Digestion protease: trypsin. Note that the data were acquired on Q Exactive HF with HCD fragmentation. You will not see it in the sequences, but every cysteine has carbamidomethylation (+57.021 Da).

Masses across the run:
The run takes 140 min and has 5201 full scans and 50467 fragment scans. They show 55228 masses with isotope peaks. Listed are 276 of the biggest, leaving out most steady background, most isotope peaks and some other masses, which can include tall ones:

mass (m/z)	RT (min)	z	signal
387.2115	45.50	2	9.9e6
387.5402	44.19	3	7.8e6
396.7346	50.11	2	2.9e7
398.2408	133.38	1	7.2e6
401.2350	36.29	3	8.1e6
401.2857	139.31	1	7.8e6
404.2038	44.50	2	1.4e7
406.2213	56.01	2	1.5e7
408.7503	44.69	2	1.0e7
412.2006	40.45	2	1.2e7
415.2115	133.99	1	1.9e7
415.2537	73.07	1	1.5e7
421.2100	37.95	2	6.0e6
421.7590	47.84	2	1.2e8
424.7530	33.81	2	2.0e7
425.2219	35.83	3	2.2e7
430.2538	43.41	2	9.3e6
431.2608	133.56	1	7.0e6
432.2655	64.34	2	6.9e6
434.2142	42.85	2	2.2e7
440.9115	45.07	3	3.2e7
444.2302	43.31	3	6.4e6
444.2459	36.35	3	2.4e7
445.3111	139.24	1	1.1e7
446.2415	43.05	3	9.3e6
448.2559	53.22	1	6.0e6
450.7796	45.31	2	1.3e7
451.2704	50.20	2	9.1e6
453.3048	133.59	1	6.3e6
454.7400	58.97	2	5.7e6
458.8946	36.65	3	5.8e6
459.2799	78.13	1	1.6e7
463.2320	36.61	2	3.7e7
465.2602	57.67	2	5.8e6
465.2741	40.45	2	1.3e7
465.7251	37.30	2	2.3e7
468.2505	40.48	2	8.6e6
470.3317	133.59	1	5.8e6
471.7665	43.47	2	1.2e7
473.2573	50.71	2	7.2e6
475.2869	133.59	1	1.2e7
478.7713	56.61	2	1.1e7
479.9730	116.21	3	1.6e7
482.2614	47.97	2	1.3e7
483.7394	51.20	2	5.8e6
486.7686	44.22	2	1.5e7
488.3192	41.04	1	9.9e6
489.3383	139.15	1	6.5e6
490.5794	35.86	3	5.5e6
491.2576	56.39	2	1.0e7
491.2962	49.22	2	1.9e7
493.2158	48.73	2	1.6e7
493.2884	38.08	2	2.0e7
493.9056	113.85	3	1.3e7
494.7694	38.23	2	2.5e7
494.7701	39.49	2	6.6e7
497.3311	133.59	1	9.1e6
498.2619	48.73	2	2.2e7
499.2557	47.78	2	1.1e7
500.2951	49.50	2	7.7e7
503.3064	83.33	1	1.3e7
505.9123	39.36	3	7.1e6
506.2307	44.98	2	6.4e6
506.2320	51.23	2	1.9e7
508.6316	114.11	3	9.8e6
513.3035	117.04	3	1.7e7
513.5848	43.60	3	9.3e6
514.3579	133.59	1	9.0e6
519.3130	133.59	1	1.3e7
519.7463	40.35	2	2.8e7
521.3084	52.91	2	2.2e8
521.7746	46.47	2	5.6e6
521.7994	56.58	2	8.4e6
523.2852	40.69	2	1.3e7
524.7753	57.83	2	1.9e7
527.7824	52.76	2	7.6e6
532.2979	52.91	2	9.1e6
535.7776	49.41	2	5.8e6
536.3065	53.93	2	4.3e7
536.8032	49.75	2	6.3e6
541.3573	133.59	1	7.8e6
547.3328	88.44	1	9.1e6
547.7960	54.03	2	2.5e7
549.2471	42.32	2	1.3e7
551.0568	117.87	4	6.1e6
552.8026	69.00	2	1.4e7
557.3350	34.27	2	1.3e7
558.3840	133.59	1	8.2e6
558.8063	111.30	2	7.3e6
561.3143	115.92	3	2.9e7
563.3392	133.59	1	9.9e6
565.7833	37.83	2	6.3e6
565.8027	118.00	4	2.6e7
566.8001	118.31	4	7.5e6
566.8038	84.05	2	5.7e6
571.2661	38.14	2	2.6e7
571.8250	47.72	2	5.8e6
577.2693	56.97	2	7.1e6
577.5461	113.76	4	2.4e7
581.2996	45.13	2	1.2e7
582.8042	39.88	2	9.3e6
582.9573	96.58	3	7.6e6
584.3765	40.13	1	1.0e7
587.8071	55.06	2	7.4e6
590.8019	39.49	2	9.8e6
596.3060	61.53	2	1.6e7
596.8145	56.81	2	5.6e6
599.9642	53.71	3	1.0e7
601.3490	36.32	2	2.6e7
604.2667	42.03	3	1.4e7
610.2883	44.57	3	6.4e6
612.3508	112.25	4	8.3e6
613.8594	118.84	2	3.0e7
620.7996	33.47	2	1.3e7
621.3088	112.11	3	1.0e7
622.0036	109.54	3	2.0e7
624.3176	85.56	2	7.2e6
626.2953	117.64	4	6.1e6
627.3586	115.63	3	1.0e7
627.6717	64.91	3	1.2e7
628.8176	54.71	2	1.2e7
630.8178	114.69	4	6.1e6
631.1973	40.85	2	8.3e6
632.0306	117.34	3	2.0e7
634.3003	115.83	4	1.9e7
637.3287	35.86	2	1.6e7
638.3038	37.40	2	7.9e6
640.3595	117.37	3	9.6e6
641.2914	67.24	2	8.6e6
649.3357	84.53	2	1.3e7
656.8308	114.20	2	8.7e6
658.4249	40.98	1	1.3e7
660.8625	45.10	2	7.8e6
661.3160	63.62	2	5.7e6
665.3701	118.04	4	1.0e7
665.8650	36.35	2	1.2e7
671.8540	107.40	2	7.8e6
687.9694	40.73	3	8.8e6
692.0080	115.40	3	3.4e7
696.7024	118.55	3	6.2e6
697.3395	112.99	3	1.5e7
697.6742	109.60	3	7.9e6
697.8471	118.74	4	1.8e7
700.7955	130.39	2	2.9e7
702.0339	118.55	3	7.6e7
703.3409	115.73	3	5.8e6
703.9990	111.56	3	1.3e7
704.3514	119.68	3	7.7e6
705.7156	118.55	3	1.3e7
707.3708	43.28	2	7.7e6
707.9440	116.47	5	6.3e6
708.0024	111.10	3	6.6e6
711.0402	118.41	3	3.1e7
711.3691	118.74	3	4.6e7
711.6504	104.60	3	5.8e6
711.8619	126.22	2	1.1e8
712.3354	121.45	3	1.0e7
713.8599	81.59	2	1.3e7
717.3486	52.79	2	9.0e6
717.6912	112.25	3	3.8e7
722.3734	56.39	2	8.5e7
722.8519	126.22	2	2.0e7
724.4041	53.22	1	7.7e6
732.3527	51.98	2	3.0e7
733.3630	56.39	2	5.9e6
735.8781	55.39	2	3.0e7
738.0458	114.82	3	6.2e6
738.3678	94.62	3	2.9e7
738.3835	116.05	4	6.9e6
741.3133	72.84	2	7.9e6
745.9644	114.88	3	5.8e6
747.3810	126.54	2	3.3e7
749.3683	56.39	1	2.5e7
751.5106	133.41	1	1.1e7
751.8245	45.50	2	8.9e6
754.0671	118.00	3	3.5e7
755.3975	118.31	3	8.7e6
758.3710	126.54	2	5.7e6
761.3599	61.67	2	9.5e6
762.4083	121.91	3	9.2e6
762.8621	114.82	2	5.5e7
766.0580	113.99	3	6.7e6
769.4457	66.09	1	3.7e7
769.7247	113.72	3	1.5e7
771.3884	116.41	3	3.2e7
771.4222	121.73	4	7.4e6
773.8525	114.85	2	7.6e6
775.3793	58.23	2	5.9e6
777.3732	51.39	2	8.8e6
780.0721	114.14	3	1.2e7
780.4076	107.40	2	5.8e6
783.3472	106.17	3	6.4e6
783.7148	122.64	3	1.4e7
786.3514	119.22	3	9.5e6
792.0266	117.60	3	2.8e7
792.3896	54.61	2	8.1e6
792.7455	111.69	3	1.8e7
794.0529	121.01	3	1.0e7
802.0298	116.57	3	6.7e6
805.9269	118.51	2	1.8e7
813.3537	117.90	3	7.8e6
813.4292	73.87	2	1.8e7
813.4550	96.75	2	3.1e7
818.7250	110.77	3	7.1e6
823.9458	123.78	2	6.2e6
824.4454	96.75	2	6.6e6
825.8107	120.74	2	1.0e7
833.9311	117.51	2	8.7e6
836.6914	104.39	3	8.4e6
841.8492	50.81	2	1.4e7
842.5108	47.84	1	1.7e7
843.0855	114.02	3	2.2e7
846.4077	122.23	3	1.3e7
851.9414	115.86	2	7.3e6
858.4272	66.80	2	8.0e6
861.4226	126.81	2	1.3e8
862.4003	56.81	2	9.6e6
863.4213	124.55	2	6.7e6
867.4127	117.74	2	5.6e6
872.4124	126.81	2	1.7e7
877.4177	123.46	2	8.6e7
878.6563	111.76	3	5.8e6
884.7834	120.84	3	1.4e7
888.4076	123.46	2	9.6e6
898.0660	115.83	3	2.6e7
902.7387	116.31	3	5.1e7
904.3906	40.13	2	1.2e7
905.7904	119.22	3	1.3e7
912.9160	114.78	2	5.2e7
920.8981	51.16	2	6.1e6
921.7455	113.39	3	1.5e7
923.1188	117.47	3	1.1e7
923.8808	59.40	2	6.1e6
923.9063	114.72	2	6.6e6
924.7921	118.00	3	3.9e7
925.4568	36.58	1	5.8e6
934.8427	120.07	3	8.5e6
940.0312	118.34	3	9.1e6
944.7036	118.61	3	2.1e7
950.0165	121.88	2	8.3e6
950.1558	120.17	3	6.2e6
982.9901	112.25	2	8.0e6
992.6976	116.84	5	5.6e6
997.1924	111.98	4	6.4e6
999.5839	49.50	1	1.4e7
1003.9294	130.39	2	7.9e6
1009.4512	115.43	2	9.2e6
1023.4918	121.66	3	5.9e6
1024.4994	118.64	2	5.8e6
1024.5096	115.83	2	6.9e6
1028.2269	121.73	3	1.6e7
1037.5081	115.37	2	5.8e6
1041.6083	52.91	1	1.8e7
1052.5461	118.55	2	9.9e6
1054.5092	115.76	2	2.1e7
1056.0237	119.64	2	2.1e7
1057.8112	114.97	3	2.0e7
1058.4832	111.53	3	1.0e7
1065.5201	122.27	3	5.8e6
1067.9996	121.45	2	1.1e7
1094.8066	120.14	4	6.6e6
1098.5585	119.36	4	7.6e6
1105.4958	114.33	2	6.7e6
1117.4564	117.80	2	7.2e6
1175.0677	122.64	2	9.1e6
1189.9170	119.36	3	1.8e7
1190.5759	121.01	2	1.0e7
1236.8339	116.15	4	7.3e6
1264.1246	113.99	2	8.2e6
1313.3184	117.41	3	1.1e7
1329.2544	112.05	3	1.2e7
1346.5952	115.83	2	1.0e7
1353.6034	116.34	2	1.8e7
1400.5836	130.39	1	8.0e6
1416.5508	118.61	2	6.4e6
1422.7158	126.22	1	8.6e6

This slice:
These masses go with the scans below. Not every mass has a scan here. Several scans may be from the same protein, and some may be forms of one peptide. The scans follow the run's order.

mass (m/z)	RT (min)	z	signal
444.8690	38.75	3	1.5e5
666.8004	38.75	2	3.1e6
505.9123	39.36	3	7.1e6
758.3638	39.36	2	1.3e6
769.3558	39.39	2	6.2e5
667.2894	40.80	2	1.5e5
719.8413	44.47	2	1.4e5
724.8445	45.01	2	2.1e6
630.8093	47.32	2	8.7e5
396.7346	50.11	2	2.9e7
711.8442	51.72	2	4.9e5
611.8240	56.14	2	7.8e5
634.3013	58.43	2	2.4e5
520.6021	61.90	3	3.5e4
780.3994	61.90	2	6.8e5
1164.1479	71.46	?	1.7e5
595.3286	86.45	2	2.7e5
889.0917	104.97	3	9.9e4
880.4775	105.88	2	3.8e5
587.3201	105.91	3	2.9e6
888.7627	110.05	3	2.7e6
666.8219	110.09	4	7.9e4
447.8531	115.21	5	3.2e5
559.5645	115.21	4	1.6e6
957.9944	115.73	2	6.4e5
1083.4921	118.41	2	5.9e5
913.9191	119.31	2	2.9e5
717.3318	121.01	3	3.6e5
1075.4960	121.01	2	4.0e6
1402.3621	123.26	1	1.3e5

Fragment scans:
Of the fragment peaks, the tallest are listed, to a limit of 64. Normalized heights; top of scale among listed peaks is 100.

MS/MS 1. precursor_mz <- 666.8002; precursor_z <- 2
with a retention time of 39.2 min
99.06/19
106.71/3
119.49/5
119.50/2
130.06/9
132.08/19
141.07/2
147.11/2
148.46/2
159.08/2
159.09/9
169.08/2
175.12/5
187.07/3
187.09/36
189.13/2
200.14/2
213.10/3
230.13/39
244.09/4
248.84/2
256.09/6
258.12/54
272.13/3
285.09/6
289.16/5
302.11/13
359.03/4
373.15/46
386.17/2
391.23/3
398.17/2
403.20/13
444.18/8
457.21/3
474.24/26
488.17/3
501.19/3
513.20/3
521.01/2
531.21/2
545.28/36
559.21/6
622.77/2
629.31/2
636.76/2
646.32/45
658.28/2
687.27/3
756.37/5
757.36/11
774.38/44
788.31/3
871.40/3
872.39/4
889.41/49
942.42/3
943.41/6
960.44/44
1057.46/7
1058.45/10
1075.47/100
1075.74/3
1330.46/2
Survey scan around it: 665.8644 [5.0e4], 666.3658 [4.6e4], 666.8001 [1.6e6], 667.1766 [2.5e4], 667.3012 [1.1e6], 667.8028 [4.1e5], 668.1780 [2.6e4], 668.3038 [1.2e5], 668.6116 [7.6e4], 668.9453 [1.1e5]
Best hit: AWDADQTAANNR - confident
Peak identities: Imm-W (159.09); y1 (175.12); internal-DA (187.07); a2 (230.13); internal-DQ (244.09); b2 (258.12); y2-NH3 (272.13); y2 (289.16); internal-WD (302.11); b3 (373.15); y3-NH3 (386.17); y3 (403.20); b4 (444.18); y4-NH3 (457.21); y4 (474.24); internal-WDAD (488.17); y5 (545.28); b5 (559.21); y11-NH3^2 (622.77); y6 (646.32); prec-NH3^2 (658.28); b6 (687.27); y7-H2O (756.37); y7-NH3 (757.36); y7 (774.38); b7 (788.31); y8-H2O (871.40); y8-NH3 (872.39); y8 (889.41); y9-NH3 (943.41); y9 (960.44); y10-H2O (1057.46); y10-NH3 (1058.45); y10 (1075.47)

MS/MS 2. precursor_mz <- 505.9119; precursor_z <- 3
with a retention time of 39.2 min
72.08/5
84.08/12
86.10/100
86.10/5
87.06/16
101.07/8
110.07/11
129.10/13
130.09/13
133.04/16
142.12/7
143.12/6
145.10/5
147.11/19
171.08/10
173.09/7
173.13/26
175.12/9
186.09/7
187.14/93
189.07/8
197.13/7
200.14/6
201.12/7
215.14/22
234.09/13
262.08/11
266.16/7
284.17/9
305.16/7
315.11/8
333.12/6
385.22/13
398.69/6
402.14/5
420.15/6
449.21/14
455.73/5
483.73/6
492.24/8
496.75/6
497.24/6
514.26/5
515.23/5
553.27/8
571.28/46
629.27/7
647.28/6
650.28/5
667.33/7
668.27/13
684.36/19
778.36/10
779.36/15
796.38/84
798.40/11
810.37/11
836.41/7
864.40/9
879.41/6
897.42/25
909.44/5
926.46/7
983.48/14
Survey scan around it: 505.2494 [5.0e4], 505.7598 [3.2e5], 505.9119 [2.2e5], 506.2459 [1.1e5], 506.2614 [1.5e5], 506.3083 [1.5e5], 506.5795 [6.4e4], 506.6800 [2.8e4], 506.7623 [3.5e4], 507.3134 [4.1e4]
Best hit: CTASLGGANLGETHK - confident
Peak identities: Imm-K-NH3 (84.08); Imm-L/I (86.10); Imm-N (87.06); Imm-H (110.07); y1-H2O (129.10); y1-NH3 (130.09); a1 (133.04); internal-TA-CO (145.10); y1 (147.11); internal-TA (173.09); internal-SL-CO (173.13); internal-AN (186.09); internal-SL (201.12); a2 (234.09); b2 (262.08); y2-H2O (266.16); y2 (284.17); b3-H2O (315.11); b3 (333.12); y3 (385.22); b4-H2O (402.14); b4 (420.15); y10-NH3^2 (483.73); y10^2 (492.24); y4-NH3 (497.24); y4 (514.26); b5-H2O (515.23); y5-H2O (553.27); y5 (571.28); b7-H2O (629.27); b7 (647.28); y6-NH3 (667.33); y6 (684.36); y7 (798.40); y9-NH3 (909.44); y9 (926.46); y10 (983.48)

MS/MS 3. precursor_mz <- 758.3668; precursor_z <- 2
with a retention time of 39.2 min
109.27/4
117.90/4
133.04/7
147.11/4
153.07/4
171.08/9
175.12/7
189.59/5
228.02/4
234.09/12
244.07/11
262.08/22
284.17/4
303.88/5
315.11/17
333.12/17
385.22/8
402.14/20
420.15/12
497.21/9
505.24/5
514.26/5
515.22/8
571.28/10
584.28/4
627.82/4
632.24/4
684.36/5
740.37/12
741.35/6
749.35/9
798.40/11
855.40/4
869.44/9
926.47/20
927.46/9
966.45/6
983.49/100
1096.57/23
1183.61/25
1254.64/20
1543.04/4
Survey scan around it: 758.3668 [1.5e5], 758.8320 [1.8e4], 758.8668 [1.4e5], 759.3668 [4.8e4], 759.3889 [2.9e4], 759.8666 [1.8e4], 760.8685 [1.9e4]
Same neutral mass as scan 2, in a different charge state and at about the same time. Shared peaks include scan 2's y2, y3, y4, y5, y6, y7, y9 and y10.
Best hit: CTASLGGANLGETHK - confident
Peak identities: a1 (133.04); y1 (147.11); a2 (234.09); b2-H2O (244.07); b2 (262.08); y2 (284.17); b3-H2O (315.11); b3 (333.12); y3 (385.22); b4-H2O (402.14); b4 (420.15); y4 (514.26); b5-H2O (515.22); y5 (571.28); y13^2 (627.82); y6 (684.36); prec-H2O^2 (749.35); y7 (798.40); y8 (869.44); y9 (926.47); y10-NH3 (966.45); y10 (983.49); y11 (1096.57); y12 (1183.61); y13 (1254.64)

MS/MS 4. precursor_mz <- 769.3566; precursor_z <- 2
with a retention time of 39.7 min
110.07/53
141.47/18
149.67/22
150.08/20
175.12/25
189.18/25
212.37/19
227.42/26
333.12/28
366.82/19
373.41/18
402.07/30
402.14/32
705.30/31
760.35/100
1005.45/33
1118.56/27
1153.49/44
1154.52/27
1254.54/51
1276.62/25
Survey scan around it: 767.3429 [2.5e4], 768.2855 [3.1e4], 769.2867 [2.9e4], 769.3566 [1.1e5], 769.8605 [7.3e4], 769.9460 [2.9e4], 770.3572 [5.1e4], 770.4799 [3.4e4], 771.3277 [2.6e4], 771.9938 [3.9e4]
Best hit: CTASLGGANLGETHK plus a sodium ion in place of a proton (+21.982 Da), site not determined - possible
Peak identities: Imm-H (110.07); b3 (333.12); b4-H2O (402.14); prec-H2O^2 (760.35); y10 (1005.45); y11 (1118.56); b12 (1153.49); b13 (1254.54); y13 (1276.62)

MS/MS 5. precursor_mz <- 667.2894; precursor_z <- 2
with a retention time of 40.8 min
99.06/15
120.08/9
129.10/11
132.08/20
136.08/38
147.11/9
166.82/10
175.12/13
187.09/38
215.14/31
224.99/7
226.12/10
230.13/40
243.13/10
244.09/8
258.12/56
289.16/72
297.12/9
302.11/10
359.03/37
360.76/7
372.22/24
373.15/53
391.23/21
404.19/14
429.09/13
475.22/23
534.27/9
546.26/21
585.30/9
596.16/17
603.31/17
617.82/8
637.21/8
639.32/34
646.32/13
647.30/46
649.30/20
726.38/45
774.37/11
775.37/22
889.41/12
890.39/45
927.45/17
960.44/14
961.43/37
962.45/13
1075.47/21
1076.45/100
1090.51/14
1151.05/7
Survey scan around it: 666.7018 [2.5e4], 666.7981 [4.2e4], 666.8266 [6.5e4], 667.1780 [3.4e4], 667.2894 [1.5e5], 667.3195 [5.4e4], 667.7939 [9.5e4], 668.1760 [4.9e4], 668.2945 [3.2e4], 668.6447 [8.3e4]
Against scan 1, the neutral mass is about 0.98 Da heavier. Shared peaks include scan 1's b2, b3, y1 and y2. Moved by the same mass: scan 1's y3 to 404.19, y4 to 475.22, y5 to 546.26, y6 to 647.30, y7 to 775.37.
Best hit: AWDADQTAAN[+0.9840]NR - probable
Peak identities: y1 (175.12); a2 (230.13); internal-DQ (244.09); b2 (258.12); y2 (289.16); internal-WD (302.11); b3 (373.15); y3 (404.19); y4 (475.22); y5 (546.26); y6 (647.30); y7 (775.37); y8 (890.39); y9 (961.43); y10 (1076.45)

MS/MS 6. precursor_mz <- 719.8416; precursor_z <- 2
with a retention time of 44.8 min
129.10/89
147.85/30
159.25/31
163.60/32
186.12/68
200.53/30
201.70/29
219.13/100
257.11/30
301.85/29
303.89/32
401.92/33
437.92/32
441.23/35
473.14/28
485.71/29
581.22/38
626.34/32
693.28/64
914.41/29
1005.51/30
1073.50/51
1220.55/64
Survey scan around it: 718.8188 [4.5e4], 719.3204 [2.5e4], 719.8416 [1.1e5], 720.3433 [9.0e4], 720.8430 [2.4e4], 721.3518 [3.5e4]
Best hit: GKPTLESSSDAM[+15.9949]TV - likely
Peak identities: b2 (186.12); y2 (219.13); internal-PTLE (441.23); b6 (626.34); b11 (1073.50); b12 (1220.55)

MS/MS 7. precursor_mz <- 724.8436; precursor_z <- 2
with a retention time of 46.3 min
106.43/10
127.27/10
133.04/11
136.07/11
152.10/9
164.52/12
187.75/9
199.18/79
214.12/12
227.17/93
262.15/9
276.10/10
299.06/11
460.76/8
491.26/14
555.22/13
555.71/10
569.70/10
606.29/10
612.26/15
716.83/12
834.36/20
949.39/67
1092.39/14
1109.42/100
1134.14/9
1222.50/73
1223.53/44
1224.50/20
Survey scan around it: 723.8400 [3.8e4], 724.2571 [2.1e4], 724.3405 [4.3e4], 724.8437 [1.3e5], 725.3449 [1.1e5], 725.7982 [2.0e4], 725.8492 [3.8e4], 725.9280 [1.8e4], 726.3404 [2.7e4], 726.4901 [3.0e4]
Best hit: ILICDNNDQTSR - confident
Peak identities: Imm-C(cam) (133.04); a2 (199.18); b2 (227.17); y2 (262.15); y4 (491.26); y9^2 (555.22); y5 (606.29); y7 (834.36); y8 (949.39); y9-NH3 (1092.39); y9 (1109.42); y10 (1222.50)

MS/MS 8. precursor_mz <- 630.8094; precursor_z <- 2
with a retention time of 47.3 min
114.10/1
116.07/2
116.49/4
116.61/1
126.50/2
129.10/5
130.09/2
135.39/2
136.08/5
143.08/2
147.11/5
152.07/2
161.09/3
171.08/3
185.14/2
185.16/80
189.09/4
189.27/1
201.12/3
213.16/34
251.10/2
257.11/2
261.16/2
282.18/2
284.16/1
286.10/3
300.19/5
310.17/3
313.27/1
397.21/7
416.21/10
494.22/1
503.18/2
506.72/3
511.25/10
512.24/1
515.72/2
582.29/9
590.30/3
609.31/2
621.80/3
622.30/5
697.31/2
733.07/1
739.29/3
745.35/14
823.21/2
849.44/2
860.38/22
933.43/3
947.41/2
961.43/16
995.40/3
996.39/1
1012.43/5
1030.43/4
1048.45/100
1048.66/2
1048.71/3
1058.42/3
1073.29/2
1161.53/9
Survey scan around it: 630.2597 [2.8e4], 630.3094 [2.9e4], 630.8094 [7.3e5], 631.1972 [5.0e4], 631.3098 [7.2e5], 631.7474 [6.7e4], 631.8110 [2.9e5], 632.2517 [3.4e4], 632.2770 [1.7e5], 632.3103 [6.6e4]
Best hit: VLSTDYANSYK - confident
Peak identities: y1-H2O (129.10); y1-NH3 (130.09); Imm-Y (136.08); y1 (147.11); internal-ST-CO (161.09); internal-ST-H2O (171.08); a2 (185.16); internal-ST (189.09); internal-LS (201.12); b2 (213.16); internal-SY (251.10); b3-H2O (282.18); b3 (300.19); y2 (310.17); y3 (397.21); y4-NH3 (494.22); y4 (511.25); y9-H2O^2 (515.72); y5 (582.29); prec-H2O^2 (621.80); prec-NH3^2 (622.30); y6 (745.35); y7 (860.38); b9-H2O (933.43); y8 (961.43); y9-H2O (1030.43); y9 (1048.45); y10 (1161.53)

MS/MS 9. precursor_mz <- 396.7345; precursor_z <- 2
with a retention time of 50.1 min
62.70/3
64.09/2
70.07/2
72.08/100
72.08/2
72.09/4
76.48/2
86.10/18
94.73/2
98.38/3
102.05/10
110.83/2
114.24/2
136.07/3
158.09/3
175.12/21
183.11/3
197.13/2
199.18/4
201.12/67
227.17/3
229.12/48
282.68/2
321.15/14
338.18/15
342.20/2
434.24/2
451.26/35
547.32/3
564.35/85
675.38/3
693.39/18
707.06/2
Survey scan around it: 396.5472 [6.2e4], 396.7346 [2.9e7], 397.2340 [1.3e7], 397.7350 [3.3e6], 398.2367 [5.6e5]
Best hit: no peptide assigned

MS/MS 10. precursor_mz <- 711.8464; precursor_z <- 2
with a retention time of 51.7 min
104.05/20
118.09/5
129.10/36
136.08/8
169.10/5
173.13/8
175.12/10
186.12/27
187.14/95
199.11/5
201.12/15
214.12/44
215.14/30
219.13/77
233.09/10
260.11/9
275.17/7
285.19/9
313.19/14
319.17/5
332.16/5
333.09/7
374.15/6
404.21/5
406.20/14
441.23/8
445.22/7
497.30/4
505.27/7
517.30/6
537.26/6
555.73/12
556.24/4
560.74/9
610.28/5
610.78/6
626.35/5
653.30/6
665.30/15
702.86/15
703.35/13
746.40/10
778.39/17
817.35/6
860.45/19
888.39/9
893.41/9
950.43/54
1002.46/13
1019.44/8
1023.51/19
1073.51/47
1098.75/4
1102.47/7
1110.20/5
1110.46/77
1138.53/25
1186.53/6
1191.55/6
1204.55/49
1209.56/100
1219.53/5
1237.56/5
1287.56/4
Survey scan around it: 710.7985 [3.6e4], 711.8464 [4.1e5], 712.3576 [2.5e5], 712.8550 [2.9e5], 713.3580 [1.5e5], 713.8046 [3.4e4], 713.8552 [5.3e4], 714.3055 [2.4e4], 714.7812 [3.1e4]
Best hit: GKPTLESSSDAMTV - confident
Peak identities: Imm-M (104.05); y1 (118.09); b2-NH3 (169.10); b2 (186.12); y2-H2O (201.12); y2 (219.13); y3-H2O (332.16); internal-PTLE (441.23); b5 (497.30); b11^2 (537.26); b6 (626.35); b13^2 (653.30); b11 (1073.51); b12-H2O (1186.53); b12 (1204.55); y12 (1237.56)

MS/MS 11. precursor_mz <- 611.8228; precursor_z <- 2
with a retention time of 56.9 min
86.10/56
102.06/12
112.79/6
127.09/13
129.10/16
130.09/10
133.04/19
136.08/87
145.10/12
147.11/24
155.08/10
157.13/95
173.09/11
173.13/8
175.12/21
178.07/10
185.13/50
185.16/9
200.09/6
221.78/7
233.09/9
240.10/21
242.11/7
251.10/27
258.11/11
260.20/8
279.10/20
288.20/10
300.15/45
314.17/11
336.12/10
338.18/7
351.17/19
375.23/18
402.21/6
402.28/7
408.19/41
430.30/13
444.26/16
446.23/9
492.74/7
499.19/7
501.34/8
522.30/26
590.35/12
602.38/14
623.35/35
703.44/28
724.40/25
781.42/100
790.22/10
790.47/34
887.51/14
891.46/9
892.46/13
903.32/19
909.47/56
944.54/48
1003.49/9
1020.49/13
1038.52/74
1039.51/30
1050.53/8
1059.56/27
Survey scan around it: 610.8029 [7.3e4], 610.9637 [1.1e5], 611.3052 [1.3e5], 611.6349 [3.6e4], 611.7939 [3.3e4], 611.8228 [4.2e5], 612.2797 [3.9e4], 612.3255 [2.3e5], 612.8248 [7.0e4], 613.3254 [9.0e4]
Best hit: YDGPSTTAGLLK - probable
Peak identities: Imm-L/I (86.10); y1-H2O (129.10); y1-NH3 (130.09); Imm-Y (136.08); y1 (147.11); internal-GPS (242.11); a2 (251.10); y2 (260.20); b2 (279.10); b3 (336.12); y4 (430.30); y9^2 (444.26); y5 (501.34); y6 (602.38); y7 (703.44); y8 (790.47); y9 (887.51); y10 (944.54); y11 (1059.56)

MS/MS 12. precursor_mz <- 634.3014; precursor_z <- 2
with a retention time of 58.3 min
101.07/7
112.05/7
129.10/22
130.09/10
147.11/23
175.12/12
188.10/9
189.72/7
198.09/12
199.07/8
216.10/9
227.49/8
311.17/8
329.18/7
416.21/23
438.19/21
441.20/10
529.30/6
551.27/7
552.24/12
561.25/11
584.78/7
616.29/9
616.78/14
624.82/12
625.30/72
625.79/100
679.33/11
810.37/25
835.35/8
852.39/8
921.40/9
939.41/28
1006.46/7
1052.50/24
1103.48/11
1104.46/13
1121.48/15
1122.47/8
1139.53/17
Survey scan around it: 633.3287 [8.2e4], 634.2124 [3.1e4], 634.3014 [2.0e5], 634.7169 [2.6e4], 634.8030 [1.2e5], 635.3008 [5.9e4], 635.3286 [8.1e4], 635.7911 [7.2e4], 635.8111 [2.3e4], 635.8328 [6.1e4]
Best hit: QSLSYWGPDSK - likely
Peak identities: a1 (101.07); y1-H2O (129.10); y1-NH3 (130.09); y1 (147.11); a2 (188.10); b2-H2O (198.09); b2-NH3 (199.07); b2 (216.10); b3-H2O (311.17); b3 (329.18); b4 (416.21); prec-H2O^2 (625.30); prec-NH3^2 (625.79); y7-NH3 (835.35); y7 (852.39); y8-H2O (921.40); y8 (939.41); y9 (1052.50); b10-H2O (1103.48); b10-NH3 (1104.46); b10 (1121.48); y10 (1139.53)

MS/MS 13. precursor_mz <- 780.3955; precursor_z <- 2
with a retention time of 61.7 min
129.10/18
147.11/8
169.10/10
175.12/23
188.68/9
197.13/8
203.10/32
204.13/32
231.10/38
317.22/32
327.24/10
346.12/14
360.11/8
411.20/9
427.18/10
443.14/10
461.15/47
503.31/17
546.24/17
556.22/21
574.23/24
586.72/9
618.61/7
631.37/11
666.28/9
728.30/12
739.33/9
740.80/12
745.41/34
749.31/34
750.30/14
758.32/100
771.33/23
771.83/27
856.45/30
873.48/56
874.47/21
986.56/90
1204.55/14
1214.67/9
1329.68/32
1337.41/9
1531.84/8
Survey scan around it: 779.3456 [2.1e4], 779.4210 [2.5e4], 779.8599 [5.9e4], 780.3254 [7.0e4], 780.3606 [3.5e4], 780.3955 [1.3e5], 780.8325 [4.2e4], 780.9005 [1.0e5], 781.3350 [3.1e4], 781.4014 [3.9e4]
Best hit: TEDDIIQNQSVLGK - probable
Peak identities: y1-H2O (129.10); y1 (147.11); a2 (203.10); y2 (204.13); b2 (231.10); y3 (317.22); b3 (346.12); b4-H2O (443.14); b4 (461.15); y5 (503.31); a5 (546.24); b5-H2O (556.22); b5 (574.23); y6 (631.37); y7 (745.41); y8-NH3 (856.45); y8 (873.48); y9 (986.56); y11 (1214.67); y12 (1329.68)

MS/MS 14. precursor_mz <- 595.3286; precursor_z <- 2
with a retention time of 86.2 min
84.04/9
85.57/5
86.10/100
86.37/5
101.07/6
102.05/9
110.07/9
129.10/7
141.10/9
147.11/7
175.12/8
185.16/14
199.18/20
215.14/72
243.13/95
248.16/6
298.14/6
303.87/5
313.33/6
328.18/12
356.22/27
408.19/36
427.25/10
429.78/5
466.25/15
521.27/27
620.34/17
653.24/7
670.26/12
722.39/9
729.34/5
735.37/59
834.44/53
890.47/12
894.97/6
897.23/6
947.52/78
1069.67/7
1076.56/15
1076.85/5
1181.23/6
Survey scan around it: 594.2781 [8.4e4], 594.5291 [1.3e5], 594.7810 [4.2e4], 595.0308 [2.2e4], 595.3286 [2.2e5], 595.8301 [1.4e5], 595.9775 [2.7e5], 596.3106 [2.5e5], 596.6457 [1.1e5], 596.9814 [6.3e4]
Best hit: IELVDVICTK - confident
Peak identities: Imm-E-H2O (84.04); Imm-L/I (86.10); Imm-E (102.05); y1-H2O (129.10); y1 (147.11); a2 (215.14); b2 (243.13); y2 (248.16); internal-LVD (328.18); b3 (356.22); y3 (408.19); internal-LVDV (427.25); y4 (521.27); y5 (620.34); y6 (735.37); y7 (834.44); y8 (947.52); y9 (1076.56)

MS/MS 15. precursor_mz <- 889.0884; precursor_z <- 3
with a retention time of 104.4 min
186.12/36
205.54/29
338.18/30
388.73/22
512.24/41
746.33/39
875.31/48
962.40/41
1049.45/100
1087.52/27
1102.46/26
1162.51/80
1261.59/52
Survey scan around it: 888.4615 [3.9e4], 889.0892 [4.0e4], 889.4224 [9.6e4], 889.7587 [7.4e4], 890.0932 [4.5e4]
Best hit: GKPTLESSSDAMTVVLSTDYAN[+0.9840]SYK - probable
Peak identities: b2 (186.12); y4 (512.24); y6 (746.33); y8 (962.40); y10 (1162.51); y11 (1261.59)

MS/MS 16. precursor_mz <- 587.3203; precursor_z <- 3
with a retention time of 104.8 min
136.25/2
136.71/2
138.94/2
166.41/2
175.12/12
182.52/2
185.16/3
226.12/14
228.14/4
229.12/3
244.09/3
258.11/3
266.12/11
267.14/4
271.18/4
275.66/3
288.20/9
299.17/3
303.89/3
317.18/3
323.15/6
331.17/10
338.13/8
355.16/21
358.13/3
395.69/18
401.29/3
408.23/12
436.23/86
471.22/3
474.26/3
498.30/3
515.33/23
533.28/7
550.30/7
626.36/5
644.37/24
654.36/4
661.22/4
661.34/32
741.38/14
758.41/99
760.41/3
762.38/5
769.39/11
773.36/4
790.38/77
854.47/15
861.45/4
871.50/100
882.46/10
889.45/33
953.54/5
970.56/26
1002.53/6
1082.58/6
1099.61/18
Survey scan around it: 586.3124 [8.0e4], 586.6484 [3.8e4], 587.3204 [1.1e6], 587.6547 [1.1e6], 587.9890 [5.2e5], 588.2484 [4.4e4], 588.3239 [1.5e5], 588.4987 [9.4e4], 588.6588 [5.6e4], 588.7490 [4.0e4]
Best hit: HQGLPQEVLNENLLR - confident
Peak identities: y1 (175.12); internal-PQ (226.12); internal-LN (228.14); internal-EV (229.12); internal-NE (244.09); internal-QE (258.11); b2 (266.12); b5^2 (267.14); y2-NH3 (271.18); y2 (288.20); internal-QGL (299.17); b3 (323.15); b6^2 (331.17); internal-PQE (355.16); internal-NEN (358.13); b7^2 (395.69); a4 (408.23); b4 (436.23); y4-NH3 (498.30); y4 (515.33); b5 (533.28); y9^2 (550.30); y5-H2O (626.36); y5 (644.37); b6 (661.34); y6-NH3 (741.38); y6 (758.41); a7 (762.38); b7-NH3 (773.36); b7 (790.38); y7-NH3 (854.47); a8 (861.45); y7 (871.50); b8 (889.45); y8-NH3 (953.54); y8 (970.56); b9 (1002.53); y9-NH3 (1082.58); y9 (1099.61)

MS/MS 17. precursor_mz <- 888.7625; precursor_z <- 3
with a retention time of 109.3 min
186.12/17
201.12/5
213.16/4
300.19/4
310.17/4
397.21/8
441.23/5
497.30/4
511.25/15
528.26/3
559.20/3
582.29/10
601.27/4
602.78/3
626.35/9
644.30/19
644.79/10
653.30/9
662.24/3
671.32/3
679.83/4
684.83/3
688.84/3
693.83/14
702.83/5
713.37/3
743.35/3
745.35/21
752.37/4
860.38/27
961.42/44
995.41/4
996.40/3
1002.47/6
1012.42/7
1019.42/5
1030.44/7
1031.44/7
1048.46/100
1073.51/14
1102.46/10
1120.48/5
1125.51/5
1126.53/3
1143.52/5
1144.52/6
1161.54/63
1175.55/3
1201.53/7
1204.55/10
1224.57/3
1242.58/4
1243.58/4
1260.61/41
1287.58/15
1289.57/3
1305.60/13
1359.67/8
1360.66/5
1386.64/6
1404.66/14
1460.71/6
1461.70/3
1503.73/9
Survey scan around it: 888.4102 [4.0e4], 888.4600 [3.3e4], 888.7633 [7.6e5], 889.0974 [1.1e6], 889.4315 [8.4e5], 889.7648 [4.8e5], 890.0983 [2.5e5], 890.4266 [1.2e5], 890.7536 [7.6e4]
Against scan 15, the neutral mass is about 0.98 Da lighter. Shared peaks include that scan's b2. Moved by the same mass: scan 15's y4 to 511.25, y6 to 745.35, y8 to 961.42, y10 to 1161.54, y11 to 1260.61.
Best hit: GKPTLESSSDAMTVVLSTDYANSYK - confident
Peak identities: b2 (186.12); internal-TV (201.12); internal-VL (213.16); internal-TVV (300.19); y2 (310.17); y3 (397.21); internal-PTLE (441.23); b5 (497.30); y4 (511.25); internal-PTLES (528.26); y5 (582.29); b12^2 (602.78); b6 (626.35); b13-H2O^2 (644.30); b13-NH3^2 (644.79); b13^2 (653.30); b14-H2O^2 (693.83); b14^2 (702.83); y6 (745.35); b15^2 (752.37); y7 (860.38); y8 (961.42); b10 (1002.47); y9-H2O (1030.44); y9-NH3 (1031.44); y9 (1048.46); b11 (1073.51); y10-H2O (1143.52); y10-NH3 (1144.52); y10 (1161.54); b12 (1204.55); y11-H2O (1242.58); y11-NH3 (1243.58); y11 (1260.61); b13-H2O (1287.58); b13 (1305.60); y12 (1359.67); b14-H2O (1386.64); b14 (1404.66); y13 (1460.71); b15 (1503.73)

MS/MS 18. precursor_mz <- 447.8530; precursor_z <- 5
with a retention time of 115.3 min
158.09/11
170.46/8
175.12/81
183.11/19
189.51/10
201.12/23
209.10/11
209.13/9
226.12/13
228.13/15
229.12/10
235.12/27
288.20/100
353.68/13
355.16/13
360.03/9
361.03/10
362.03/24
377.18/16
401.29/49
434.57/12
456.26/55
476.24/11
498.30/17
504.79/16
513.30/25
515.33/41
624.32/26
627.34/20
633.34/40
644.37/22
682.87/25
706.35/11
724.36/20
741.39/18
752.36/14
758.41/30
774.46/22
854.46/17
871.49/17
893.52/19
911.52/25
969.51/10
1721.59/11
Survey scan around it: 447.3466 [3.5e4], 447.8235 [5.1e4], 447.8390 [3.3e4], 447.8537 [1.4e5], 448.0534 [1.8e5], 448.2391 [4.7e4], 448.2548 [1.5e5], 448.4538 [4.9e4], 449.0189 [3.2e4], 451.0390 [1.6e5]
Against scan 16, this peptide measures about 475.29 Da heavier. The peaks in common include scan 16's y1, y2, y4, y5, y6 and y7. Shifted by that mass, divided by the ion's charge: that scan's b4 to 911.52 (b8 here), b5^2 to 504.79 (b9^2 here), b7^2 to 633.34 (b11^2 here).
Best hit: HPIKHQGLPQEVLNENLLR - confident
Peak identities: y1-NH3 (158.09); y1 (175.12); internal-EV-CO (201.12); internal-PQ (226.12); internal-LN (228.13); internal-EV (229.12); b2 (235.12); y2 (288.20); internal-PQE (355.16); y3 (401.29); b8^2 (456.26); y4-NH3 (498.30); b9^2 (504.79); y4 (515.33); y5-NH3 (627.34); b11^2 (633.34); y5 (644.37); b12^2 (682.87); y6-NH3 (741.39); y6 (758.41); y7-NH3 (854.46); y7 (871.49); b8-H2O (893.52); b8 (911.52)

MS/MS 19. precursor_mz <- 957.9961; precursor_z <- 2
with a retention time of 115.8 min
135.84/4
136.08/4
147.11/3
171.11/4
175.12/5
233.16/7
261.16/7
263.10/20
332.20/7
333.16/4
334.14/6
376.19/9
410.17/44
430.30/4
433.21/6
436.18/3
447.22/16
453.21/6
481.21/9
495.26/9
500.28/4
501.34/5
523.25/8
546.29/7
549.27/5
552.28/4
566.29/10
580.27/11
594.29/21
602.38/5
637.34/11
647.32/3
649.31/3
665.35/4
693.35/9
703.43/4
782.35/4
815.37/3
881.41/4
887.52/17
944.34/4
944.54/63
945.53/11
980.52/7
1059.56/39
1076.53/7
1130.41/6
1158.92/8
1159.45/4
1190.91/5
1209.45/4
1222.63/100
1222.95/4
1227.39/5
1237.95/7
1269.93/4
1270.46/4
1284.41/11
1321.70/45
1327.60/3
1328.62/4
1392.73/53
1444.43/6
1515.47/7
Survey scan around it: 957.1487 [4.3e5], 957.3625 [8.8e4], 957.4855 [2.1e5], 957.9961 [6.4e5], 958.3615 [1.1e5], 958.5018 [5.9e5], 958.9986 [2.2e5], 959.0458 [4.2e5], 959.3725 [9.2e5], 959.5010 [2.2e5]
Compared with scan 11, this peptide measures about 692.35 Da heavier. Shared peaks include scan 11's y1, y4, y5, y6, y7, y9, y10 and y11.
Best hit: FDFIAVYDGPSTTAGLLK - confident
Peak identities: Imm-Y (136.08); y1 (147.11); internal-AV (171.11); internal-FI-CO (233.16); internal-FI (261.16); b2 (263.10); internal-FIA (332.20); internal-DFI (376.19); b3 (410.17); y4 (430.30); internal-DFIA (447.22); a4 (495.26); y5 (501.34); b4 (523.25); a5 (566.29); b5 (594.29); y6 (602.38); b6 (693.35); y7 (703.43); y9 (887.52); y10 (944.54); y11 (1059.56); y12 (1222.63); y13 (1321.70); y14 (1392.73)

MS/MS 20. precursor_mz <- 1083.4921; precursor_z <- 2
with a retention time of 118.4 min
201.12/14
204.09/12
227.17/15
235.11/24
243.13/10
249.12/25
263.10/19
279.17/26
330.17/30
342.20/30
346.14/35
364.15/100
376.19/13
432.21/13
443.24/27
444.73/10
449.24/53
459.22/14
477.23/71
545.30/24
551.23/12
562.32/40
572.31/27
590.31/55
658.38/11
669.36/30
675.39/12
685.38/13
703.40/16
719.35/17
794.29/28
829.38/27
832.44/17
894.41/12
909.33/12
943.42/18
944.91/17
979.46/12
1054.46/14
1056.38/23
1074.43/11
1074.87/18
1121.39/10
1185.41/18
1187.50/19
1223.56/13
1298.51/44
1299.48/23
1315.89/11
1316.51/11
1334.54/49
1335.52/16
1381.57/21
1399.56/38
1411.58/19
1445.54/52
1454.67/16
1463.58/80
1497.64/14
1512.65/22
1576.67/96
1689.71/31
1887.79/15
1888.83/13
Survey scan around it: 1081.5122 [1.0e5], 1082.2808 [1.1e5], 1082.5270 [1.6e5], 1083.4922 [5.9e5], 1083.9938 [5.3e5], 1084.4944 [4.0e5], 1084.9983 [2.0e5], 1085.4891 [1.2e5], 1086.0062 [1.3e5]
Best hit: FTDLLLEM[+15.9949]DENCKFDFI - confident
Peak identities: internal-LL (227.17); internal-FD-CO (235.11); internal-LE (243.13); b2 (249.12); internal-FD (263.10); y2 (279.17); internal-TDL (330.17); internal-DLL (342.20); b3-H2O (346.14); b3 (364.15); y3-H2O (376.19); internal-TDLL (443.24); a4 (449.24); b4-H2O (459.22); b4 (477.23); internal-CKFD (551.23); a5 (562.32); b5-H2O (572.31); b5 (590.31); y5 (669.36); b6-H2O (685.38); b6 (703.40); y6 (829.38); b7 (832.44); y7 (943.42); y8-H2O (1054.46); y9 (1187.50); b10 (1223.56); y10-H2O (1316.51); y10 (1334.54); y11-H2O (1445.54); y11 (1463.58); b12 (1497.64); y12 (1576.67); b15 (1887.79)

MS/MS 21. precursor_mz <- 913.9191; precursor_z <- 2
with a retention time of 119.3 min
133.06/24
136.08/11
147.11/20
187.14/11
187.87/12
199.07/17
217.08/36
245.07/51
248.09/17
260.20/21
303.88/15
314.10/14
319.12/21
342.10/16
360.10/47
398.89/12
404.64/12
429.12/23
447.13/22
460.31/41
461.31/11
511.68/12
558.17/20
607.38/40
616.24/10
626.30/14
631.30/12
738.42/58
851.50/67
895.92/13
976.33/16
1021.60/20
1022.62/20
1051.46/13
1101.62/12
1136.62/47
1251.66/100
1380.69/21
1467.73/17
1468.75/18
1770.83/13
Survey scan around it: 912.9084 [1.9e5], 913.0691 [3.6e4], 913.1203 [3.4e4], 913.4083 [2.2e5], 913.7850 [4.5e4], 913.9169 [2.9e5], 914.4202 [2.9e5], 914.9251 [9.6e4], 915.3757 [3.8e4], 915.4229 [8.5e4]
Best hit: DEDSEDN[+0.9840]GIIMFSILK - confident
Peak identities: y1 (147.11); a2 (217.08); b2 (245.07); y2 (260.20); b3-H2O (342.10); b3 (360.10); b4-H2O (429.12); b4 (447.13); y4 (460.31); b5-H2O (558.17); y5 (607.38); y6 (738.42); y7 (851.50); b9 (976.33); y9 (1021.60); y10 (1136.62); y11 (1251.66); y12 (1380.69); y13 (1467.73)

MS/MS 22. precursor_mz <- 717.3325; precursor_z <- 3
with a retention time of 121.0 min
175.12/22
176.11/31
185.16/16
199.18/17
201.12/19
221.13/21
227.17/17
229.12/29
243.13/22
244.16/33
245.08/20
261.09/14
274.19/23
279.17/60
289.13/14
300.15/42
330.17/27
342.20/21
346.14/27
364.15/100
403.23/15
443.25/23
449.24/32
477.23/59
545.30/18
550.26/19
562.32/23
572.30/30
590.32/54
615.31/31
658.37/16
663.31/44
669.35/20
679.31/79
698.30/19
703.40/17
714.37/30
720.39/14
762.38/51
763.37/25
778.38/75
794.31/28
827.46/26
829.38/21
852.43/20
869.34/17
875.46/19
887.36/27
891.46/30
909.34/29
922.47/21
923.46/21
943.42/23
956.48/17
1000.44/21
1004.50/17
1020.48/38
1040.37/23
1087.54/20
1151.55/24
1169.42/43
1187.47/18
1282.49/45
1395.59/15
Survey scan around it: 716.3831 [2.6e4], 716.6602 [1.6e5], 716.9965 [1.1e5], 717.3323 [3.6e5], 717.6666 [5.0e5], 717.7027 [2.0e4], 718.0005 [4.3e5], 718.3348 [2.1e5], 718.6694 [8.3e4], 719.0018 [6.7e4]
Relative to scan 20, the neutral mass is about 15.99 Da lighter. Shared peaks include scan 20's b3, b4, b5, b6, y2, y5, y6 and y7.
Best hit: FTDLLLEMDENCKFDFI - confident
Peak identities: a2 (221.13); y2 (279.17); internal-TDL (330.17); internal-DLL (342.20); b3-H2O (346.14); b3 (364.15); internal-TDLL (443.25); a4 (449.24); b4 (477.23); a5 (562.32); b5-H2O (572.30); b5 (590.32); y5 (669.35); b6 (703.40); y6 (829.38); y7 (943.42)

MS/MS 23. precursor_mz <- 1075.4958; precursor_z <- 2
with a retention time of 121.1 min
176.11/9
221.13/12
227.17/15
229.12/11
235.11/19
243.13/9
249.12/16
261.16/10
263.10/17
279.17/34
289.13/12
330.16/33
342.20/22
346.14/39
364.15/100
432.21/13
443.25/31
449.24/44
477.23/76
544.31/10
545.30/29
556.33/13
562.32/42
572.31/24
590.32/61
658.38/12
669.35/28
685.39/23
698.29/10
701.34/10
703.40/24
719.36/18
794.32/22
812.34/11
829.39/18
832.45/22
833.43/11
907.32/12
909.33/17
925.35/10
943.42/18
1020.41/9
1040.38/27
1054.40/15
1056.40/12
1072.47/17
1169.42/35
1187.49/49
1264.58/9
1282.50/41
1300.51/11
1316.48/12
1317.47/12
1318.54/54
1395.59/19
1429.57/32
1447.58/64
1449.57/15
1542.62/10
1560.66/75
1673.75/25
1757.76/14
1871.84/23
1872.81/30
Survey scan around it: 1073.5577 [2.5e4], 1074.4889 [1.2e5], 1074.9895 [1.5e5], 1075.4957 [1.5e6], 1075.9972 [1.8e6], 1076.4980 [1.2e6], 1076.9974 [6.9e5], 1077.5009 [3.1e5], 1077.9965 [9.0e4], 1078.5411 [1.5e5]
Same neutral mass as scan 22, at another charge and at about the same time. The peaks in common include scan 22's b3, b4, b5, b6, y2, y5, y6 and y7.
Best hit: FTDLLLEMDENCKFDFI - confident
Peak identities: a2 (221.13); internal-LL (227.17); internal-DL (229.12); internal-FD-CO (235.11); internal-LE (243.13); b2 (249.12); y2-H2O (261.16); internal-FD (263.10); y2 (279.17); internal-CK (289.13); internal-TDL (330.16); internal-DLL (342.20); b3-H2O (346.14); b3 (364.15); internal-TDLL (443.25); a4 (449.24); b4 (477.23); a5 (562.32); b5-H2O (572.31); b5 (590.32); y5 (669.35); b6-H2O (685.39); b6 (703.40); y6 (829.39); b7 (832.45); y7 (943.42); y8 (1072.47); y10 (1318.54); y11-H2O (1429.57); y11 (1447.58); y12 (1560.66); y13 (1673.75)

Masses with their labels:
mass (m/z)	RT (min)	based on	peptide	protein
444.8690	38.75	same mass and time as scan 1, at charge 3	AWDADQTAANNR	Cdhr2
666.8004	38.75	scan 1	AWDADQTAANNR	Cdhr2
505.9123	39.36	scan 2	CTASLGGANLGETHK	Cuzd1
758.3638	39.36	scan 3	CTASLGGANLGETHK	Cuzd1
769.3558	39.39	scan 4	CTASLGGANLGETHK with a sodium ion in place of a proton (+21.982 Da); the site is not settled (only a guess)	Cuzd1, if the peptide is right
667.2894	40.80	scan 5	AWDADQTAAN[+0.9840]NR	Cdhr2
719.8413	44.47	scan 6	GKPTLESSSDAM[+15.9949]TV (uncertain)	Cuzd1, if the peptide is right
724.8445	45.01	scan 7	ILICDNNDQTSR	Cuzd1
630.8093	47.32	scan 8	VLSTDYANSYK	Cuzd1
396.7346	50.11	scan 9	no label	-
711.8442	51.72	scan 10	GKPTLESSSDAMTV	Cuzd1
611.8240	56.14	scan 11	YDGPSTTAGLLK	Cuzd1
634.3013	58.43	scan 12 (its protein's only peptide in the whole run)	QSLSYWGPDSK (uncertain)	SDCCAG8, if the peptide is right (rests on one peptide)
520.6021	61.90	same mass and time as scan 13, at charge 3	TEDDIIQNQSVLGK	Cuzd1
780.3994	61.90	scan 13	TEDDIIQNQSVLGK	Cuzd1
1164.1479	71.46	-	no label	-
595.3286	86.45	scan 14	IELVDVICTK	Cdhr2
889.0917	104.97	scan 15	GKPTLESSSDAMTVVLSTDYAN[+0.9840]SYK	Cuzd1
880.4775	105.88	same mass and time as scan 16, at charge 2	HQGLPQEVLNENLLR	CSN1S1
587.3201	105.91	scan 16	HQGLPQEVLNENLLR	CSN1S1
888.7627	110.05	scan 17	GKPTLESSSDAMTVVLSTDYANSYK	Cuzd1
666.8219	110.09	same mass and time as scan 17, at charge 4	GKPTLESSSDAMTVVLSTDYANSYK	Cuzd1
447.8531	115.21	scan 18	HPIKHQGLPQEVLNENLLR	CSN1S1
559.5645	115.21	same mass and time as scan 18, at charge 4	HPIKHQGLPQEVLNENLLR	CSN1S1
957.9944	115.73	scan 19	FDFIAVYDGPSTTAGLLK	Cuzd1
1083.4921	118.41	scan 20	FTDLLLEM[+15.9949]DENCKFDFI	Cuzd1
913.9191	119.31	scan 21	DEDSEDN[+0.9840]GIIMFSILK	Cdhr2
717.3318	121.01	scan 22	FTDLLLEMDENCKFDFI	Cuzd1
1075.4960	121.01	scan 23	FTDLLLEMDENCKFDFI	Cuzd1
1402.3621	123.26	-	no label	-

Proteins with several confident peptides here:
- Scans 1, 5, 14 and 21: 3 peptides of Cadherin-related family member 2 (Cdhr2, E9Q7P9, Mus musculus). These scans cover residues 717-728, 843-852 and 954-969 of its 1308 residues.
- Scans 2, 3, 7, 8, 10, 11, 13, 15, 17, 19, 20, 22 and 23: 9 peptides of CUB and zona pellucida-like domain-containing protein 1 (Cuzd1, P70412, Mus musculus). These scans cover residues 32-46, 196-226, 232-256, 379-392 and 500-511 of its 607 residues. Scans 4 and 6 may belong here too.
- Scans 16 and 18: 2 peptides of Alpha-S1-casein (CSN1S1, P02662, Bos taurus). These scans cover residues 19-37 of its 214 residues.